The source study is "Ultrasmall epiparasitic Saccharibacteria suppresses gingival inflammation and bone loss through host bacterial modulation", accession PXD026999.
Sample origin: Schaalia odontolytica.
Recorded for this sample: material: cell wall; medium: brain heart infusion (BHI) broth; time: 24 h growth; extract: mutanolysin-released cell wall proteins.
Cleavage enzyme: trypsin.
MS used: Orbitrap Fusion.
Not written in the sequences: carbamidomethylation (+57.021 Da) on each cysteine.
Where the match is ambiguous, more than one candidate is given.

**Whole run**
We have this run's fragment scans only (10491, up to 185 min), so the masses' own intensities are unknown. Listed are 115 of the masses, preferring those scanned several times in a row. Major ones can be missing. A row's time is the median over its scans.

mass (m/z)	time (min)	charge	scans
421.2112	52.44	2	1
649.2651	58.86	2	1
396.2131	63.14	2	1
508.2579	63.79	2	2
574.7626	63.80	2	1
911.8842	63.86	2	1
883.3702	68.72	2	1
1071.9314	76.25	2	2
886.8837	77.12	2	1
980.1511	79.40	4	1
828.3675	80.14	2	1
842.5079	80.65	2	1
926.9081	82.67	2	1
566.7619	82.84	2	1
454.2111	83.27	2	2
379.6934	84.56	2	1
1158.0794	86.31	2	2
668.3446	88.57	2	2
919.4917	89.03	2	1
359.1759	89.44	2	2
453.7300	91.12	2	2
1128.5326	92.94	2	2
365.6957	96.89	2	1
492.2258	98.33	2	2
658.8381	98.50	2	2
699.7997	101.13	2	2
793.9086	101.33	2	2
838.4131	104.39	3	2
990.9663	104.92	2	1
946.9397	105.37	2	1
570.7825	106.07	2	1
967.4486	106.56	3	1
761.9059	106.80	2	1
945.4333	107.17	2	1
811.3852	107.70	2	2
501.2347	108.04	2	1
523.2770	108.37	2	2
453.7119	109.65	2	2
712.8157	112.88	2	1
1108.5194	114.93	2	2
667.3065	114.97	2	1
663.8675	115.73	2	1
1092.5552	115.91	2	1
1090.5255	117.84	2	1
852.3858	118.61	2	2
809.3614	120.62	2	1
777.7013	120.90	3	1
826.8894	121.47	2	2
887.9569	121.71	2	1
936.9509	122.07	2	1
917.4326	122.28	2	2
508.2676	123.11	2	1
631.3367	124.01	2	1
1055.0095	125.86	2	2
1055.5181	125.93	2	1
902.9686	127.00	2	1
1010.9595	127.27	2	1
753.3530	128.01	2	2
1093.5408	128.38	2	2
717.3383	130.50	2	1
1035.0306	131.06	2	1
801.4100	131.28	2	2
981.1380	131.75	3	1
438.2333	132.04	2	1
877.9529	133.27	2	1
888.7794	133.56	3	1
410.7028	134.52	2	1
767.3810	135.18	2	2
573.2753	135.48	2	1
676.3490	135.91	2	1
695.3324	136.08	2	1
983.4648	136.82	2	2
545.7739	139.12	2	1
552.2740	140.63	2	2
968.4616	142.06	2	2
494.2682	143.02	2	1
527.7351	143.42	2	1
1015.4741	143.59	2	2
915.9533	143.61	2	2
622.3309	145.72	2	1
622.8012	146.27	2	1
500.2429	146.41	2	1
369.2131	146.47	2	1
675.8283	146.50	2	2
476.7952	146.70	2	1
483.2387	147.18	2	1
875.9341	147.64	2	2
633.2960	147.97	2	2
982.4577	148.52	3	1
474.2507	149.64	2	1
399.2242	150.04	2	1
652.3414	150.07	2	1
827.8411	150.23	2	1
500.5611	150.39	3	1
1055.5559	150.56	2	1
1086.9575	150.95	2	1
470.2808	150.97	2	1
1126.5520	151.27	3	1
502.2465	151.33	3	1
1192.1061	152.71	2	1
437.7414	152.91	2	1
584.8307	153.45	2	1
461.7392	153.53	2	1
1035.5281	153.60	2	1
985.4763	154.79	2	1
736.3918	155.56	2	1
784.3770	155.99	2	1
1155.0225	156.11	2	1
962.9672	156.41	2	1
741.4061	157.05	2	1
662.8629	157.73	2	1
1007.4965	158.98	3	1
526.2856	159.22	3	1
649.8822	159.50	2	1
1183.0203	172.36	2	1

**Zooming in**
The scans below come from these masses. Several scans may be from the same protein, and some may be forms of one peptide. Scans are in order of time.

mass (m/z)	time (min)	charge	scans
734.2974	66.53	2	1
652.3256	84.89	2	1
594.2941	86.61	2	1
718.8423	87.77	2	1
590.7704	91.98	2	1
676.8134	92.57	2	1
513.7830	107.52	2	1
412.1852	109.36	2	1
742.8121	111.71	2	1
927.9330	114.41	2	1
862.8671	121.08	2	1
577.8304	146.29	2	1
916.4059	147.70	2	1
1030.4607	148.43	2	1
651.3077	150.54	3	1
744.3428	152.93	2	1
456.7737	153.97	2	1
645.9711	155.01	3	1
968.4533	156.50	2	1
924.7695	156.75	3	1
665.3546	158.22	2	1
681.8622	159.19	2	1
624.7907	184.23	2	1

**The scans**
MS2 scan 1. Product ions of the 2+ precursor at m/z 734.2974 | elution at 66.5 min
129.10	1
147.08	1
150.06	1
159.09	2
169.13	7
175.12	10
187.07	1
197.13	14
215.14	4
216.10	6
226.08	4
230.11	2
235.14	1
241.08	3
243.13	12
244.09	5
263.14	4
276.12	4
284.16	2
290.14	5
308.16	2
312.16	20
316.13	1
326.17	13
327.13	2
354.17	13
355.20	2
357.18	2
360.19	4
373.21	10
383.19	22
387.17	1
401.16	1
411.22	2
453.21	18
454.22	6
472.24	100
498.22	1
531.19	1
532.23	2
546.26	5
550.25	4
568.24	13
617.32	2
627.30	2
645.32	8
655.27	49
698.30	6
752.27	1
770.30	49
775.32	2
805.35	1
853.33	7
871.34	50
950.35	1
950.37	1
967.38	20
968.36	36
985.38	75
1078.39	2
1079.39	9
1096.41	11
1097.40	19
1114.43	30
Fragment ions: y1 = 175.12, internal EI-CO = 215.14, internal NT = 216.10, internal EN-H2O = 226.08, b2 = 241.08, internal EI = 243.13, internal EN = 244.09, y2 = 290.14, a3 = 326.17, b3 = 354.17, internal IEN = 357.18, y3 = 453.21, y4 = 568.24, y5 = 655.27, b6 = 698.30, y6 = 770.30, y7-H2O = 853.33, y7 = 871.34, y8-H2O = 967.38, y8-NH3 = 968.36, y8 = 985.38, y9-H2O = 1096.41, y9-NH3 = 1097.40, y9 = 1114.43
Match: (pyro)-QEIENTDSDYDR, 0.99
Protein: Chaperonin GroEL (groEL, A0A0V8RY89)

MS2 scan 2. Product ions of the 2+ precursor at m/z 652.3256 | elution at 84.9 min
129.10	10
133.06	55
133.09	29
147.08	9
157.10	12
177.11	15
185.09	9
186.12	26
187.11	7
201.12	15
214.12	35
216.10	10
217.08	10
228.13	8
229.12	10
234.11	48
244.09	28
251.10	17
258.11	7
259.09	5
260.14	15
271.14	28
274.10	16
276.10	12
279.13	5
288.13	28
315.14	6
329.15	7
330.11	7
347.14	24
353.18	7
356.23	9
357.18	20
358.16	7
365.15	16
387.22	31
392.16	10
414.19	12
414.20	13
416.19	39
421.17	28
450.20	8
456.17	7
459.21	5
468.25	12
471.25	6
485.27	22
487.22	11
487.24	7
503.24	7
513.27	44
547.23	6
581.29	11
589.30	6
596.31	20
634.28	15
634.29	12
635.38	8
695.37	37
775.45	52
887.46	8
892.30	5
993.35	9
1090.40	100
Fragment ions: a2 = 129.10, y1 = 133.06, b2 = 157.10, y2-H2O = 216.10, y2-NH3 = 217.08, b3 = 228.13, y2 = 234.11, internal GAE = 258.11, b4 = 357.18, internal VEE = 358.16, b5 = 414.20, internal TVEE = 459.21, a6 = 485.27, b6 = 513.27, b8-H2O = 695.37
Match: VGAEGVVTVEETN, 0.99
Protein: Chaperonin GroEL (groEL, A0A0V8RY89)

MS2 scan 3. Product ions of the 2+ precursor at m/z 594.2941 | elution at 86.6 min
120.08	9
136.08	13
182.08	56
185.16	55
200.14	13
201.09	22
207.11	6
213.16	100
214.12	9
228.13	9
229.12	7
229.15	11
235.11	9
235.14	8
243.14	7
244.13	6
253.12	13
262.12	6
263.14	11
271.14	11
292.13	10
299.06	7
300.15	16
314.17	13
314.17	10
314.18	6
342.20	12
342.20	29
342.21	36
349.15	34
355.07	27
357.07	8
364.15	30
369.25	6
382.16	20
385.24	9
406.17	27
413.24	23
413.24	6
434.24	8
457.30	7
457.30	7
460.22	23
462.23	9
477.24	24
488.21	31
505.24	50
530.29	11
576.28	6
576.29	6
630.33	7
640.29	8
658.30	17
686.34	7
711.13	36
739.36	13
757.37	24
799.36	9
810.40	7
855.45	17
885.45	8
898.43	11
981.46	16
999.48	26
Fragment ions: y3-H2O = 228.13, y7 = 530.29, b7-H2O = 640.29, b7 = 658.30, b8-H2O = 739.36, b8 = 757.37, b9-H2O = 810.40, b12-H2O = 981.46, b12 = 999.48
Match: AASEEGLVAGGGVA, 0.75
Protein: Chaperonin GroEL (groEL, A0A0V8RY89), if the peptide is right

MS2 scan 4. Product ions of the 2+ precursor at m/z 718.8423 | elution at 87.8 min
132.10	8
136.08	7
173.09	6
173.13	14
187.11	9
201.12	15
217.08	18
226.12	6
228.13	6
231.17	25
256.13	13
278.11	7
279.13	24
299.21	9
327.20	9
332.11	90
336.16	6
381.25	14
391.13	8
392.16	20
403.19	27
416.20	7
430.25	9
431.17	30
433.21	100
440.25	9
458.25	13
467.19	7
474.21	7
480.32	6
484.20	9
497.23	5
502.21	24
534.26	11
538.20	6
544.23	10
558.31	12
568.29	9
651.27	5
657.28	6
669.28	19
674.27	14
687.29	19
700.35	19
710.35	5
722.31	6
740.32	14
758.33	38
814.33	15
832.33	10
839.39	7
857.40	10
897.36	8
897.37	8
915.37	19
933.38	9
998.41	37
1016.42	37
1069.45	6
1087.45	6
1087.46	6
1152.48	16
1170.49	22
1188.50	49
Fragment ions: y1 = 132.10, b2 = 217.08, internal VAG = 228.13, y2 = 231.17, b3 = 332.11, b4 = 431.17, b5-H2O = 484.20, b5 = 502.21, b7 = 674.27, b9-H2O = 814.33, b9 = 832.33, b10-H2O = 915.37, b10 = 933.38, b11-H2O = 1016.42, b12-H2O = 1087.46, b13-H2O = 1188.50
Match: TDDVAGDGTTTATVL, 0.99
Protein: Chaperonin GroEL (groEL, A0A0V8RY89)

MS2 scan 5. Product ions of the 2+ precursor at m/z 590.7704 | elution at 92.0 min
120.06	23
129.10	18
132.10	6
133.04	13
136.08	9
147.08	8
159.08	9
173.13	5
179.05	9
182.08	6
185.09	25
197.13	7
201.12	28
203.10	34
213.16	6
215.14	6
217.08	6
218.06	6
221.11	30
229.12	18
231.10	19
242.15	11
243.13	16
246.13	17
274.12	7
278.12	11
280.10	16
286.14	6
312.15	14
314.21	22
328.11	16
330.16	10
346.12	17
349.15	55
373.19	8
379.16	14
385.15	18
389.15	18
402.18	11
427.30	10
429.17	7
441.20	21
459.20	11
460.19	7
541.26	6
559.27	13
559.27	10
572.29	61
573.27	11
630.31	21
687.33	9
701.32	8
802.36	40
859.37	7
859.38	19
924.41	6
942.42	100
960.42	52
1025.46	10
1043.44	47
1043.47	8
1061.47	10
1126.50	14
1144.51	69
Fragment ions: y1 = 120.06, y2-H2O = 203.10, y2 = 221.11, internal DVA = 286.14, b5-H2O = 541.26, b5 = 559.27, b6 = 630.31, b7 = 687.33, b8 = 802.36, b9 = 859.38, b10-H2O = 942.42, b10 = 960.42, b11-H2O = 1043.47, b11 = 1061.47
Match: KTDDVAGDGTTT, 0.99
Protein: Chaperonin GroEL (groEL, A0A0V8RY89)

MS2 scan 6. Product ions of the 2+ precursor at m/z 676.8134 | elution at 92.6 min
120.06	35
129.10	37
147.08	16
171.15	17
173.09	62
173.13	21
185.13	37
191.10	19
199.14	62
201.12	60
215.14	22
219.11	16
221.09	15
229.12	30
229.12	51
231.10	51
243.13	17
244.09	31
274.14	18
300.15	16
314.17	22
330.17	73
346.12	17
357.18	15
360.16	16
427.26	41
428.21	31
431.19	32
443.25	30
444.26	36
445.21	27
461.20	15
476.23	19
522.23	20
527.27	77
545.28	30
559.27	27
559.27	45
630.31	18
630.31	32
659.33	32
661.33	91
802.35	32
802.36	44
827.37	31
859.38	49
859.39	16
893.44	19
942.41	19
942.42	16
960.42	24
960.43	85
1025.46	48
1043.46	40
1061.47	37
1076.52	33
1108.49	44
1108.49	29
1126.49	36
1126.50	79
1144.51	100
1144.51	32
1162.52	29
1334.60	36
Against scan 5, this peptide measures about 172.09 Da heavier. Recurring here: scan 5's b5, b6, b8, b9, b10, b11 and y1.
Fragment ions: y1 = 120.06, y2-H2O = 173.09, y2 = 191.10, internal AGD = 244.09, y3-H2O = 274.14, y5-H2O = 476.23, b11-H2O 2+ = 522.23, b5 = 559.27, b6 = 630.31, b8 = 802.36, b9 = 859.38, b10-H2O = 942.42, b10 = 960.43, b11-H2O = 1043.46, b11 = 1061.47, b12-H2O = 1144.51, b12 = 1162.52
Match: KTDDVAGDGTTTAT, 0.99
Protein: Chaperonin GroEL (groEL, A0A0V8RY89)

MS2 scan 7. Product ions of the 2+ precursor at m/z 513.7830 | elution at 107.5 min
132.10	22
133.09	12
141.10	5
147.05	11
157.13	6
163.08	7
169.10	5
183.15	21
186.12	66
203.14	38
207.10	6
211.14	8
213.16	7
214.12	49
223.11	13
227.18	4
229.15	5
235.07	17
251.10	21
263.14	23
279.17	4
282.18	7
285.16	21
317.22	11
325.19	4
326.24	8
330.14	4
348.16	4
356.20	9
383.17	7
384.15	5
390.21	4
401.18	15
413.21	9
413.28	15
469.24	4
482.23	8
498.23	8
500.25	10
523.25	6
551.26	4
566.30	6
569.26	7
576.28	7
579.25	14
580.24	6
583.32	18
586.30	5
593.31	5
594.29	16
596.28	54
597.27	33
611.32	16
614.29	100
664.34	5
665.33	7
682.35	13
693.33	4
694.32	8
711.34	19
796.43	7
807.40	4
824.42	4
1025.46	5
Fragment ions: y1 = 132.10, internal PI-CO = 183.15, a2 = 186.12, y2 = 203.14, internal PI = 211.14, b2 = 214.12, internal PIA = 282.18, b3 = 285.16, internal NPI = 325.19, internal AGSN = 330.14, b5 = 413.21, y4 = 413.28, b6-H2O = 482.23, b6 = 500.25, a7 = 586.30, b7-H2O = 596.28, b7-NH3 = 597.27, b7 = 614.29, b8-H2O = 693.33, b8-NH3 = 694.32, b8 = 711.34, y9-NH3 = 796.43, b9-NH3 = 807.40, b9 = 824.42
Match: NVAAGSNPIAL, 0.99
Protein: Chaperonin GroEL (groEL, A0A0V8RY89)

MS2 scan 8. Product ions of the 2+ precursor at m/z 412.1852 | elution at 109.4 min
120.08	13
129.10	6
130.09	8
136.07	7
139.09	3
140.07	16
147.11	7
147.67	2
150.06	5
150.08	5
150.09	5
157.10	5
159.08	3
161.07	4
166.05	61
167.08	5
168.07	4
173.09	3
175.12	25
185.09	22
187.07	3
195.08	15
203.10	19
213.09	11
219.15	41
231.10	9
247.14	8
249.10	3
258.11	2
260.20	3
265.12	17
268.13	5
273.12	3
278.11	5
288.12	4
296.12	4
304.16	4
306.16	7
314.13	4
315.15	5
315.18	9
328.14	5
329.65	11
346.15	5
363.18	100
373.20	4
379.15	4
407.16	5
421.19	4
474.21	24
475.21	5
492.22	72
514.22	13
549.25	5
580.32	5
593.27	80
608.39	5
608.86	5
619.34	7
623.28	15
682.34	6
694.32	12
Fragment ions: internal EG-CO = 159.08, y1 = 175.12, internal EG = 187.07, a2 = 203.10, b2-H2O = 213.09, b2 = 231.10, internal TEG = 288.12, y2 = 306.16, b3-H2O = 314.13, y3-NH3 = 346.15, y3 = 363.18, y4-H2O = 474.21, y4 = 492.22, y5 = 593.27, y6 = 694.32
Match: ETTEGMR, 0.99
Protein: Chaperonin GroEL (groEL, A0A0V8RY89)

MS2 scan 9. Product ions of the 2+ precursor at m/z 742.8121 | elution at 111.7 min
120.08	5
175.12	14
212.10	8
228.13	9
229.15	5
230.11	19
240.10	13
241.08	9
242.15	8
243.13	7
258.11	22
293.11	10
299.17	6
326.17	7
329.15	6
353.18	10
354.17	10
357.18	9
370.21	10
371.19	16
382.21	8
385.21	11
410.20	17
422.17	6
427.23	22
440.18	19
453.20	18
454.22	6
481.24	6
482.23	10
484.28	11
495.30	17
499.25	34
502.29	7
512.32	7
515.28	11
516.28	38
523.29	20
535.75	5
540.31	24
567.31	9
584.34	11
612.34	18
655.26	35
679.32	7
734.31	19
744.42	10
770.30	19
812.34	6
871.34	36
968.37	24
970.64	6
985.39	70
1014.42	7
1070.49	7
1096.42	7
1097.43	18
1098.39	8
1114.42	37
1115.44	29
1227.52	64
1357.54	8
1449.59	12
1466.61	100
Against scan 1, this peptide measures about 17.03 Da heavier. Recurring here: that scan's y1, y3, y5, y6, y7, y8 and y9. Moved by the same mass: that scan's b2 to 258.11, b3 to 371.19.
Fragment ions: y1 = 175.12, a2 = 230.11, b2-H2O = 240.10, b2-NH3 = 241.08, internal EI = 243.13, b2 = 258.11, b3-H2O = 353.18, b3-NH3 = 354.17, internal IEN = 357.18, b3 = 371.19, y3 = 453.20, b4-H2O = 482.23, y5 = 655.26, prec-NH3 2+ = 734.31, y6 = 770.30, b7-H2O = 812.34, y7 = 871.34, y8-NH3 = 968.37, y8 = 985.39, y9-H2O = 1096.42, y9 = 1114.42, y10 = 1227.52
Match: QEIENTDSDYDR, 0.99
Protein: Chaperonin GroEL (groEL, A0A0V8RY89)

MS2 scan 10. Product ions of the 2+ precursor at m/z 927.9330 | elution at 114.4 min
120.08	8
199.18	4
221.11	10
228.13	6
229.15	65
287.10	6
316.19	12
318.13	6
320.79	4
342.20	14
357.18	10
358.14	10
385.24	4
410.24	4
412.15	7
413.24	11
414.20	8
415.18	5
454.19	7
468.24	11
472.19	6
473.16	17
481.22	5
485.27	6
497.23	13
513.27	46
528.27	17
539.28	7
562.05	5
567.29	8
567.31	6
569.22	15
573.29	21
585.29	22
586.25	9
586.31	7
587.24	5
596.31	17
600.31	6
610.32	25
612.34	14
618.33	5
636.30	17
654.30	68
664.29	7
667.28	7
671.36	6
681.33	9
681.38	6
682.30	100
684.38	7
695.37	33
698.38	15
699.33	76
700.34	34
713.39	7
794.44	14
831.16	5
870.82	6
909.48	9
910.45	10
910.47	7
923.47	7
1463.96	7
Against scan 2, this peptide measures about 551.21 Da heavier. The peaks in common include scan 2's b3, b4, b5 and b6.
Fragment ions: Imm-F = 120.08, y2 = 221.11, b3 = 228.13, y3-H2O = 318.13, b4 = 357.18, b5 = 414.20, b6 = 513.27, b7 = 612.34, b8-H2O = 695.37, b8 = 713.39, b9-H2O = 794.44, b10-H2O = 923.47
Match: VGAEGVVTVEETNSFDTT, 0.90
Protein: Chaperonin GroEL (groEL, A0A0V8RY89)

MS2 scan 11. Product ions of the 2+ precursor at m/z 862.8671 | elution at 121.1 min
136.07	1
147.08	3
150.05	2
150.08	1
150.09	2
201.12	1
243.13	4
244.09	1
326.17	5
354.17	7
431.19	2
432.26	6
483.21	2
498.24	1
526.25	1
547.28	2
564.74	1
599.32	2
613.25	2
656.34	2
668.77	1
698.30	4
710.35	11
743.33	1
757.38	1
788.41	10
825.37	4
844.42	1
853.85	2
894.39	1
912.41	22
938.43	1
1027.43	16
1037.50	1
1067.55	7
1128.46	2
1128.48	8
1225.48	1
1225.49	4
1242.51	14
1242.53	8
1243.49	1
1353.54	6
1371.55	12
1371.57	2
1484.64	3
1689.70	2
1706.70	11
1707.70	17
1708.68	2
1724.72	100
Relative to scan 1, the neutral mass is about 257.14 Da heavier. The peaks in common include scan 1's b3 and b6. Shifted by that mass: scan 1's y1 to 432.26 (y3 here), y2 to 547.28 (y4 here), y3 to 710.35 (y5 here), y4 to 825.37 (y6 here), y5 to 912.41 (y7 here).
Fragment ions: Imm-Y = 136.07, a3 = 326.17, b3 = 354.17, y3 = 432.26, b4 = 483.21, y4 = 547.28, y9 2+ = 564.74, y10-NH3 2+ = 613.25, b6 = 698.30, y5 = 710.35, y6 = 825.37, prec-H2O 2+ = 853.85, y7-H2O = 894.39, y7 = 912.41, y8 = 1027.43, y9 = 1128.48, y10-NH3 = 1225.49, y10 = 1242.53, y11 = 1371.57, y12 = 1484.64, prec = 1724.72
Match: (pyro)-QEIENTDSDYDREK, 0.99
Protein: Chaperonin GroEL (groEL, A0A0V8RY89)

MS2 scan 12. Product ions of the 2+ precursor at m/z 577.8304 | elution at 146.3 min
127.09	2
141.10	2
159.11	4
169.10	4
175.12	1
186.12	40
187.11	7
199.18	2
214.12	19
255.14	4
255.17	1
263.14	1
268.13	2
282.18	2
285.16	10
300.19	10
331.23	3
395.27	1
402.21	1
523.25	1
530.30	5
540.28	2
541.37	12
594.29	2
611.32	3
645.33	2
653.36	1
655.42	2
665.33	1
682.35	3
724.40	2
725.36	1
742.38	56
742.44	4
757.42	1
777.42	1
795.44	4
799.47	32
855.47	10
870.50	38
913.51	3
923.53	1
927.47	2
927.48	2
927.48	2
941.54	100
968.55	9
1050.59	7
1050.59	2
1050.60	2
Relative to scan 7, the neutral mass is about 128.09 Da heavier. The peaks in common include that scan's b2 and b3. Moved by the same mass: scan 7's y2 to 331.23 (y3 here), y4 to 541.37 (y5 here).
Fragment ions: a2 = 186.12, b2 = 214.12, b3-NH3 = 268.13, internal PIA = 282.18, b3 = 285.16, y3 = 331.23, internal PIAL = 395.27, y5 = 541.37, y6 = 655.42, y7 = 742.44, y8 = 799.47, y9 = 870.50, y10-H2O = 923.53, y10 = 941.54
Match: NVAAGSNPIALK, 0.99
Protein: Chaperonin GroEL (groEL, A0A0V8RY89)

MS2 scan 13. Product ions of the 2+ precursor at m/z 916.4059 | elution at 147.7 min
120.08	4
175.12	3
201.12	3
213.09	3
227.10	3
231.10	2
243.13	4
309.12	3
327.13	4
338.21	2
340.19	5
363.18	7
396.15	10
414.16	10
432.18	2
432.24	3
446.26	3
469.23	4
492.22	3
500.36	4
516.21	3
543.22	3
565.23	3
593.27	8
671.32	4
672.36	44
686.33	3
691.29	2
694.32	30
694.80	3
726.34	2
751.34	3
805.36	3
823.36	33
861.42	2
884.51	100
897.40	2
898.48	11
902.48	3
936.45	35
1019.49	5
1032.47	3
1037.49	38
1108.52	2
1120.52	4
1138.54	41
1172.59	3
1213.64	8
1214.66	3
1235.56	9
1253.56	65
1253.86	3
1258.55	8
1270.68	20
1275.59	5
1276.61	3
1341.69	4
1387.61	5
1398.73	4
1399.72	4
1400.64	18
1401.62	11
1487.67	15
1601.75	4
Compared with scan 8, the neutral mass is about 1008.44 Da heavier. Shared peaks include that scan's b2, y1, y3, y4, y5 and y6.
Fragment ions: Imm-F = 120.08, y1 = 175.12, b2-H2O = 213.09, b2 = 231.10, internal LE = 243.13, b3-H2O = 327.13, y3 = 363.18, b4-H2O = 414.16, b4 = 432.18, y4 = 492.22, y5 = 593.27, y6 = 694.32, y7 = 823.36, y8 = 936.45, y9-H2O = 1019.49, y9 = 1037.49, y10-H2O = 1120.52, y10 = 1138.54, y11-H2O = 1235.56, y11 = 1253.56, y12 = 1400.64, y13 = 1487.67
Match: ETNSFDTTLETTEGMR, 0.99
Protein: Chaperonin GroEL (groEL, A0A0V8RY89)

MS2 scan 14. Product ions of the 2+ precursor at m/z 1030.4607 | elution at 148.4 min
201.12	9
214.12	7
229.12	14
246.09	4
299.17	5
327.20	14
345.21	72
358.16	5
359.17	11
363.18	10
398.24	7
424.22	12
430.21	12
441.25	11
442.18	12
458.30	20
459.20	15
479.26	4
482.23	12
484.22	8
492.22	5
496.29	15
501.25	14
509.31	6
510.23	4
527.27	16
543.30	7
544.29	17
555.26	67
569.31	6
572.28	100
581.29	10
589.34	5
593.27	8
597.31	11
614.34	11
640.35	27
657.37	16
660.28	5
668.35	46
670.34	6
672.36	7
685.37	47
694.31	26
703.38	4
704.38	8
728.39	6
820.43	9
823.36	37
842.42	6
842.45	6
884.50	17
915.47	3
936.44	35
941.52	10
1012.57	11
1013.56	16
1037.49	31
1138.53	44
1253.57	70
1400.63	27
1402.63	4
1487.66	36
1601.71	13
Relative to scan 13, the neutral mass is about 228.11 Da heavier. The peaks in common include scan 13's y6, y7, y8, y9, y10, y11, y12 and y13. Moved by the same mass: scan 13's b4 to 660.28 (b6 here).
Fragment ions: a2 = 201.12, b2 = 229.12, b3 = 358.16, y3 = 363.18, y4 = 492.22, y5 = 593.27, b6 = 660.28, y6 = 694.31, y7 = 823.36, y8 = 936.44, y9 = 1037.49, y10 = 1138.53, y11 = 1253.57, y12 = 1400.63, y13 = 1487.66, y14 = 1601.71
Match: VEETNSFDTTLETTEGMR, 0.99
Protein: Chaperonin GroEL (groEL, A0A0V8RY89)

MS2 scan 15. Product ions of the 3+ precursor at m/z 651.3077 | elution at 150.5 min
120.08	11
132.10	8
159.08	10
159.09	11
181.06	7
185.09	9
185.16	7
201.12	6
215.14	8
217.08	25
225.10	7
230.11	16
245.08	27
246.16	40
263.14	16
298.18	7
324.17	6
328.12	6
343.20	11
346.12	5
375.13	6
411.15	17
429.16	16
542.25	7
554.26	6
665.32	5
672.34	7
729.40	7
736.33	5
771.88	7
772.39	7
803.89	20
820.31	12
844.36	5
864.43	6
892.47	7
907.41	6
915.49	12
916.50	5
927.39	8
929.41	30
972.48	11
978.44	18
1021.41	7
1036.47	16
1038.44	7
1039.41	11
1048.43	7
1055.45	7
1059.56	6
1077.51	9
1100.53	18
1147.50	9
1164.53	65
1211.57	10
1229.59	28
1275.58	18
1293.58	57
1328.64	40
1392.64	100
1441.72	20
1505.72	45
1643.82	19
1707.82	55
Fragment ions: internal TI = 215.14, a2 = 217.08, b2 = 245.08, y2 = 246.16, b3-H2O = 328.12, b3 = 346.12, b4-H2O = 429.16, b5-H2O = 542.25, y10 2+ = 554.26, y6 = 736.33, y15 2+ = 803.89, y7 = 864.43, y9-CH4SO = 972.48, y9 = 1036.47, y11-CH4SO = 1100.53, y11-NH3 = 1147.50, y11 = 1164.53, y12 = 1293.58, y13-CH4SO = 1328.64, y13 = 1392.64, y14-CH4SO = 1441.72, y14 = 1505.72, y16-CH4SO = 1643.82, y16 = 1707.82
Match: DETTIVEGAGDKDM(ox)LDAR, 0.90
Protein: Chaperonin GroEL (groEL, A0A0V8RY89)

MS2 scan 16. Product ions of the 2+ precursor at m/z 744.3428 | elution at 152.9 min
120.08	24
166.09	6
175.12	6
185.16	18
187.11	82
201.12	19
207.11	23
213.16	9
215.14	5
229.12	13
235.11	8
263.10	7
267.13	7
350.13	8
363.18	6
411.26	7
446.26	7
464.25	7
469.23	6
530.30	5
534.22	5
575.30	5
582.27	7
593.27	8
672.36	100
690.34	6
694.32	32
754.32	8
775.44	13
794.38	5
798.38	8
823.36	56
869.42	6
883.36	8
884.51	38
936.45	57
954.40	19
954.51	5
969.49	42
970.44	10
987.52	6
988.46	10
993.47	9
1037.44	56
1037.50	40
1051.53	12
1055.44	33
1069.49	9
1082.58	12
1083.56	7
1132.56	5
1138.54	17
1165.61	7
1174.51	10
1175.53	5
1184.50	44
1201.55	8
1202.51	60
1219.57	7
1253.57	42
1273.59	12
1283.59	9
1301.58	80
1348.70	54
Compared with scan 13, this peptide measures about 344.13 Da lighter. Recurring here: scan 13's y3, y5, y6, y7, y8, y9, y10 and y11.
Fragment ions: Imm-F = 120.08, y1 = 175.12, a2 = 207.11, b2 = 235.11, b3 = 350.13, y3 = 363.18, b5-H2O = 534.22, y5 = 593.27, y6 = 694.32, y7 = 823.36, y8 = 936.45, y9 = 1037.50, y10 = 1138.54, y11 = 1253.57
Match: SFDTTLETTEGMR, 0.90
Protein: Chaperonin GroEL (groEL, A0A0V8RY89)

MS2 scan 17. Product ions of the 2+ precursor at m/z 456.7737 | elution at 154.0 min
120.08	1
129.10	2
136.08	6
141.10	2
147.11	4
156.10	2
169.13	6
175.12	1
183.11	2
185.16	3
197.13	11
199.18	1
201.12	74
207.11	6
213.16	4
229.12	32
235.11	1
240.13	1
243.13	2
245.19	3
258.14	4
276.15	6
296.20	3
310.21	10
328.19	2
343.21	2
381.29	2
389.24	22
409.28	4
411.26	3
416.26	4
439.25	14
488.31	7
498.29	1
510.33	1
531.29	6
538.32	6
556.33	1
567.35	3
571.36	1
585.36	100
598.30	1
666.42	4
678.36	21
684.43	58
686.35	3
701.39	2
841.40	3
Fragment ions: y1-H2O = 129.10, y1 = 147.11, internal VP-CO = 169.13, internal IV-CO = 185.16, internal VP = 197.13, a2 = 201.12, internal IV = 213.16, b2 = 229.12, internal LE = 243.13, y2-H2O = 258.14, y2 = 276.15, internal VPV = 296.20, internal IVP = 310.21, b3 = 328.19, y3 = 389.24, internal IVPV = 409.28, internal PVLE = 439.25, y4 = 488.31, y5-H2O = 567.35, y5 = 585.36, y6-H2O = 666.42, y6 = 684.43
Match: DIVPVLEK, 0.99
Protein: Chaperonin GroEL (groEL, A0A0V8RY89)

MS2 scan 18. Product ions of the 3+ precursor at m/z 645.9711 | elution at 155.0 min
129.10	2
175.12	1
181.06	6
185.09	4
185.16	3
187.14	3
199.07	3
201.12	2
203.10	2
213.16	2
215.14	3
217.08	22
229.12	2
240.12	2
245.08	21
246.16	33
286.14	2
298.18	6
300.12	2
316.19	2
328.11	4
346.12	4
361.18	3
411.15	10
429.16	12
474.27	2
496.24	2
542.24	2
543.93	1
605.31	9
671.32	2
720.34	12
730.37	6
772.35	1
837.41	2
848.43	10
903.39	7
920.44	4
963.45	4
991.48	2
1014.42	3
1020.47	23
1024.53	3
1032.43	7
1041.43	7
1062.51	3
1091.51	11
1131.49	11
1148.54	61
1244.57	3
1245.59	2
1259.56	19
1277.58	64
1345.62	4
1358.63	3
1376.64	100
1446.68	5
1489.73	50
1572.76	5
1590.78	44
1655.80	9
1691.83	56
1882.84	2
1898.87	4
Against scan 15, the neutral mass is about 16.01 Da lighter. Recurring here: that scan's b2, b3 and y2. Moved by the same mass: scan 15's y6 to 720.34, y7 to 848.43, y9 to 1020.47, y11 to 1148.54, y12 to 1277.58.
Fragment ions: y1 = 175.12, internal TT-H2O = 185.09, internal IV-CO = 185.16, internal TI-CO = 187.14, internal VE-CO = 201.12, internal TT = 203.10, internal IV = 213.16, internal TI = 215.14, a2 = 217.08, internal VE = 229.12, b2 = 245.08, y2 = 246.16, internal VEG = 286.14, internal TTI-H2O = 298.18, internal TTI = 316.19, b3-H2O = 328.11, b3 = 346.12, y3 = 361.18, b4-H2O = 429.16, y4 = 474.27, b5-H2O = 542.24, y5 = 605.31, y6 = 720.34, y16-H2O 2+ = 837.41, y7 = 848.43, y8 = 963.45, y9 = 1020.47, y10 = 1091.51, y11 = 1148.54, y12-H2O = 1259.56, y12 = 1277.58, y13-H2O = 1358.63, y13 = 1376.64, y14 = 1489.73, y15-H2O = 1572.76, y15 = 1590.78, y16 = 1691.83
Match: DETTIVEGAGDKDMLDAR, 0.99
Protein: Chaperonin GroEL (groEL, A0A0V8RY89)

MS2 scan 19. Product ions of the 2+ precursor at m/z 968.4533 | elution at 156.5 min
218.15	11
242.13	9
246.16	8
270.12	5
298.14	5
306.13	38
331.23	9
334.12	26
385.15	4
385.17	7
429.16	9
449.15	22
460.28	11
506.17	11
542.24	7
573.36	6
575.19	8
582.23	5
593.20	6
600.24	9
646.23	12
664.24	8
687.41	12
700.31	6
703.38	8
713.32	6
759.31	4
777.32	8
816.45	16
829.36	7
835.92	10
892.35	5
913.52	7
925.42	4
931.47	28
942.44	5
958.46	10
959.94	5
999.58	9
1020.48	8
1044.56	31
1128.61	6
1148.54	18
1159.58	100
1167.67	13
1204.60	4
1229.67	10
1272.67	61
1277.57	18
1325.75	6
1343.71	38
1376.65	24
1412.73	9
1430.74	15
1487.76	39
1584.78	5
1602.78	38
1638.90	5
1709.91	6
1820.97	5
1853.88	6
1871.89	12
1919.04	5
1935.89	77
Same neutral mass as scan 18, in a different charge state. The peaks in common include scan 18's y2, y9, y11, y12 and y13.
Fragment ions: y2 = 246.16, b4-H2O = 429.16, b5-H2O = 542.24, prec-NH3 2+ = 959.94, y9 = 1020.48, y11 = 1148.54, y12 = 1277.57, y13 = 1376.65, prec = 1935.89
Match: DETTIVEGAGDKDMLDAR, 0.90
Protein: Chaperonin GroEL (groEL, A0A0V8RY89)

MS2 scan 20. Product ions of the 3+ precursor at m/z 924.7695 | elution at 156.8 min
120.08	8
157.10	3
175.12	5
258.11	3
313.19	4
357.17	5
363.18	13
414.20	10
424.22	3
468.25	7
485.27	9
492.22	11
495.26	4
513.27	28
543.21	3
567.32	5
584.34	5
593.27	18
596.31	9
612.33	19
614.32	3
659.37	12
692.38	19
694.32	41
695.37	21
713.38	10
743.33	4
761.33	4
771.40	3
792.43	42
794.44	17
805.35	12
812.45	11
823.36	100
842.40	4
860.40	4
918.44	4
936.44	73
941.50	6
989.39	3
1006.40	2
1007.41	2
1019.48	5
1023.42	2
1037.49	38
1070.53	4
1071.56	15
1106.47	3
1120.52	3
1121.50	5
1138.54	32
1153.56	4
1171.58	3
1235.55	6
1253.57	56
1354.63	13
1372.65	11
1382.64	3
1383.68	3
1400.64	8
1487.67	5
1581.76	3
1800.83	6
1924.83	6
Against scan 14, this peptide measures about 712.38 Da heavier. The peaks in common include that scan's y6, y7, y8, y9, y10, y11, y12 and y13. Moved by the same mass: that scan's b2 to 941.50 (b10 here), b3 to 1070.53 (b11 here), b6 to 1372.65 (b14 here).
Fragment ions: Imm-F = 120.08, b2 = 157.10, y1 = 175.12, internal GAE = 258.11, b4 = 357.17, y3 = 363.18, b5 = 414.20, a6 = 485.27, y4 = 492.22, b6-H2O = 495.26, b6 = 513.27, a7 = 584.34, y5 = 593.27, b7 = 612.33, y6 = 694.32, b8-H2O = 695.37, b8 = 713.38, b9-H2O = 794.44, y7-H2O = 805.35, b9 = 812.45, y7 = 823.36, y8-H2O = 918.44, y8 = 936.44, b10 = 941.50, y9-H2O = 1019.48, y9 = 1037.49, b11 = 1070.53, y10-H2O = 1120.52, y10-NH3 = 1121.50, y10 = 1138.54, b12-H2O = 1153.56, b12 = 1171.58, y11-H2O = 1235.55, y11 = 1253.57, b14-H2O = 1354.63, b14 = 1372.65, y12-H2O = 1382.64, y12 = 1400.64, y13 = 1487.67
Match: VGAEGVVTVEETNSFDTTLETTEGMR, 0.99
Protein: Chaperonin GroEL (groEL, A0A0V8RY89)

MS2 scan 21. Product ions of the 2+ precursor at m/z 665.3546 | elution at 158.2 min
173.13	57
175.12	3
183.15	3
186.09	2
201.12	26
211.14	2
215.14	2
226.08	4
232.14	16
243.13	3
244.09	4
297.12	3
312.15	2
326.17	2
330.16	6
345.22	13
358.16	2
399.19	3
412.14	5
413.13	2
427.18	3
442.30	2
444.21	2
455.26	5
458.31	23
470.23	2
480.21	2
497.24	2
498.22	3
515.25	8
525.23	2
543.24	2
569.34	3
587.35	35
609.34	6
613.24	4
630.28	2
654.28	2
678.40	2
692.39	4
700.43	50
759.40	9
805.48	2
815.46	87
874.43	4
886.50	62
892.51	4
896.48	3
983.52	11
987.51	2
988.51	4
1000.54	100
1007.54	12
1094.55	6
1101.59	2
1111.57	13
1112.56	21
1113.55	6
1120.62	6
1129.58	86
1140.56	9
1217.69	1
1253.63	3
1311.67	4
Fragment ions: a2 = 173.13, y1 = 175.12, internal NA = 186.09, b2 = 201.12, internal LE-CO = 215.14, internal EN-H2O = 226.08, y2 = 232.14, internal LE = 243.13, internal EN = 244.09, b3-H2O = 312.15, b3 = 330.16, y3 = 345.22, internal DLE = 358.16, b4-NH3 = 427.18, b4 = 444.21, y4 = 458.31, b5-H2O = 497.24, b5-NH3 = 498.22, b5 = 515.25, y5-H2O = 569.34, y5 = 587.35, b6-NH3 = 613.24, b6 = 630.28, y6 = 700.43, y7 = 815.46, y8 = 886.50, y9-NH3 = 983.52, y9 = 1000.54, y10-H2O = 1111.57, y10-NH3 = 1112.56, y10 = 1129.58
Match: SLENADLELLGR, 0.99
Protein: Chaperonin GroEL (groEL, A0A0V8RY89)

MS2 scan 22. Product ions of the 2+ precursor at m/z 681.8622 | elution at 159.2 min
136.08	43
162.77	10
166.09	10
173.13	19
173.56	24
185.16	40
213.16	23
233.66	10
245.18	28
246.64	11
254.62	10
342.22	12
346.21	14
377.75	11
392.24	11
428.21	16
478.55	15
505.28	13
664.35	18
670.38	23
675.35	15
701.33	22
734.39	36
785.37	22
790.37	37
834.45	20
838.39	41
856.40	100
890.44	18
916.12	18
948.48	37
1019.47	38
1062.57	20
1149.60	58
Fragment ions: Imm-Y = 136.08, y2 = 245.18, b4 = 428.21, b7 = 785.37, b8-H2O = 838.39, b8 = 856.40, b9 = 1019.47
Match: QEAVLEDAYVLL, 0.40 or QEAVIEDAYVLL, 0.40
Leucine and isoleucine cannot be told apart here.
Protein: Chaperonin GroEL (groEL, A0A0V8RY89)

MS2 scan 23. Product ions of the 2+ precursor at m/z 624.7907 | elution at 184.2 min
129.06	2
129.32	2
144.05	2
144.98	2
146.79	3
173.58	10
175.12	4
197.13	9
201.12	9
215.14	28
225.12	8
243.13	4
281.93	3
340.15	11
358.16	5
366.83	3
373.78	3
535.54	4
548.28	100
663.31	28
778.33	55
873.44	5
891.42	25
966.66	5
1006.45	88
Fragment ions: y1 = 175.12, a2 = 215.14, b2-H2O = 225.12, b2 = 243.13, b3-H2O = 340.15, b3 = 358.16, y4 = 548.28, y5 = 663.31, y6 = 778.33, y7 = 891.42, y8 = 1006.45
Match: EIDLDDPFER, 0.99
Protein: Chaperonin GroEL (groEL, A0A0V8RY89)

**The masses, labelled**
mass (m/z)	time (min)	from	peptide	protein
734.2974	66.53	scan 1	(pyro)-QEIENTDSDYDR	groEL
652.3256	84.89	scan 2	VGAEGVVTVEETN	groEL
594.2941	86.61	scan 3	AASEEGLVAGGGVA (uncertain)	groEL, if the peptide is right
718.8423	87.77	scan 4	TDDVAGDGTTTATVL	groEL
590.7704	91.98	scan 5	KTDDVAGDGTTT	groEL
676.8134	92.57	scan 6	KTDDVAGDGTTTAT	groEL
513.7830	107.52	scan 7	NVAAGSNPIAL	groEL
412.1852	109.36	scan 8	ETTEGMR	groEL
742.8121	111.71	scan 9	QEIENTDSDYDR	groEL
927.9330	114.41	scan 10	VGAEGVVTVEETNSFDTT	groEL
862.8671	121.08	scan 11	(pyro)-QEIENTDSDYDREK	groEL
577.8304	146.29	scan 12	NVAAGSNPIALK	groEL
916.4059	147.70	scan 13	ETNSFDTTLETTEGMR	groEL
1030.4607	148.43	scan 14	VEETNSFDTTLETTEGMR	groEL
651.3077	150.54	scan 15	DETTIVEGAGDKDM(ox)LDAR	groEL
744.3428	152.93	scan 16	SFDTTLETTEGMR	groEL
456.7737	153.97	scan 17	DIVPVLEK	groEL
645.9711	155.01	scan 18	DETTIVEGAGDKDMLDAR	groEL
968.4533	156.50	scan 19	DETTIVEGAGDKDMLDAR	groEL
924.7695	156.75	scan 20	VGAEGVVTVEETNSFDTTLETTEGMR	groEL
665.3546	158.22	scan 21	SLENADLELLGR	groEL
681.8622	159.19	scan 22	QEAVLEDAYVLL (I or L uncertain)	groEL
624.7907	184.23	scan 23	EIDLDDPFER	groEL

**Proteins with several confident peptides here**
- Scans 1, 2, 4, 5, 6, 7, 8, 9, 10, 11, 12, 13, 14, 15, 16, 17, 18, 19, 20, 21, 22 and 23: 19 peptides of Chaperonin GroEL (groEL, A0A0V8RY89). These scans cover residues 58-67, 79-94, 105-116, 167-192, 209-220, 230-237, 306-317, 326-343 and 349-362 of its 542 residues. Scan 3 may belong here too.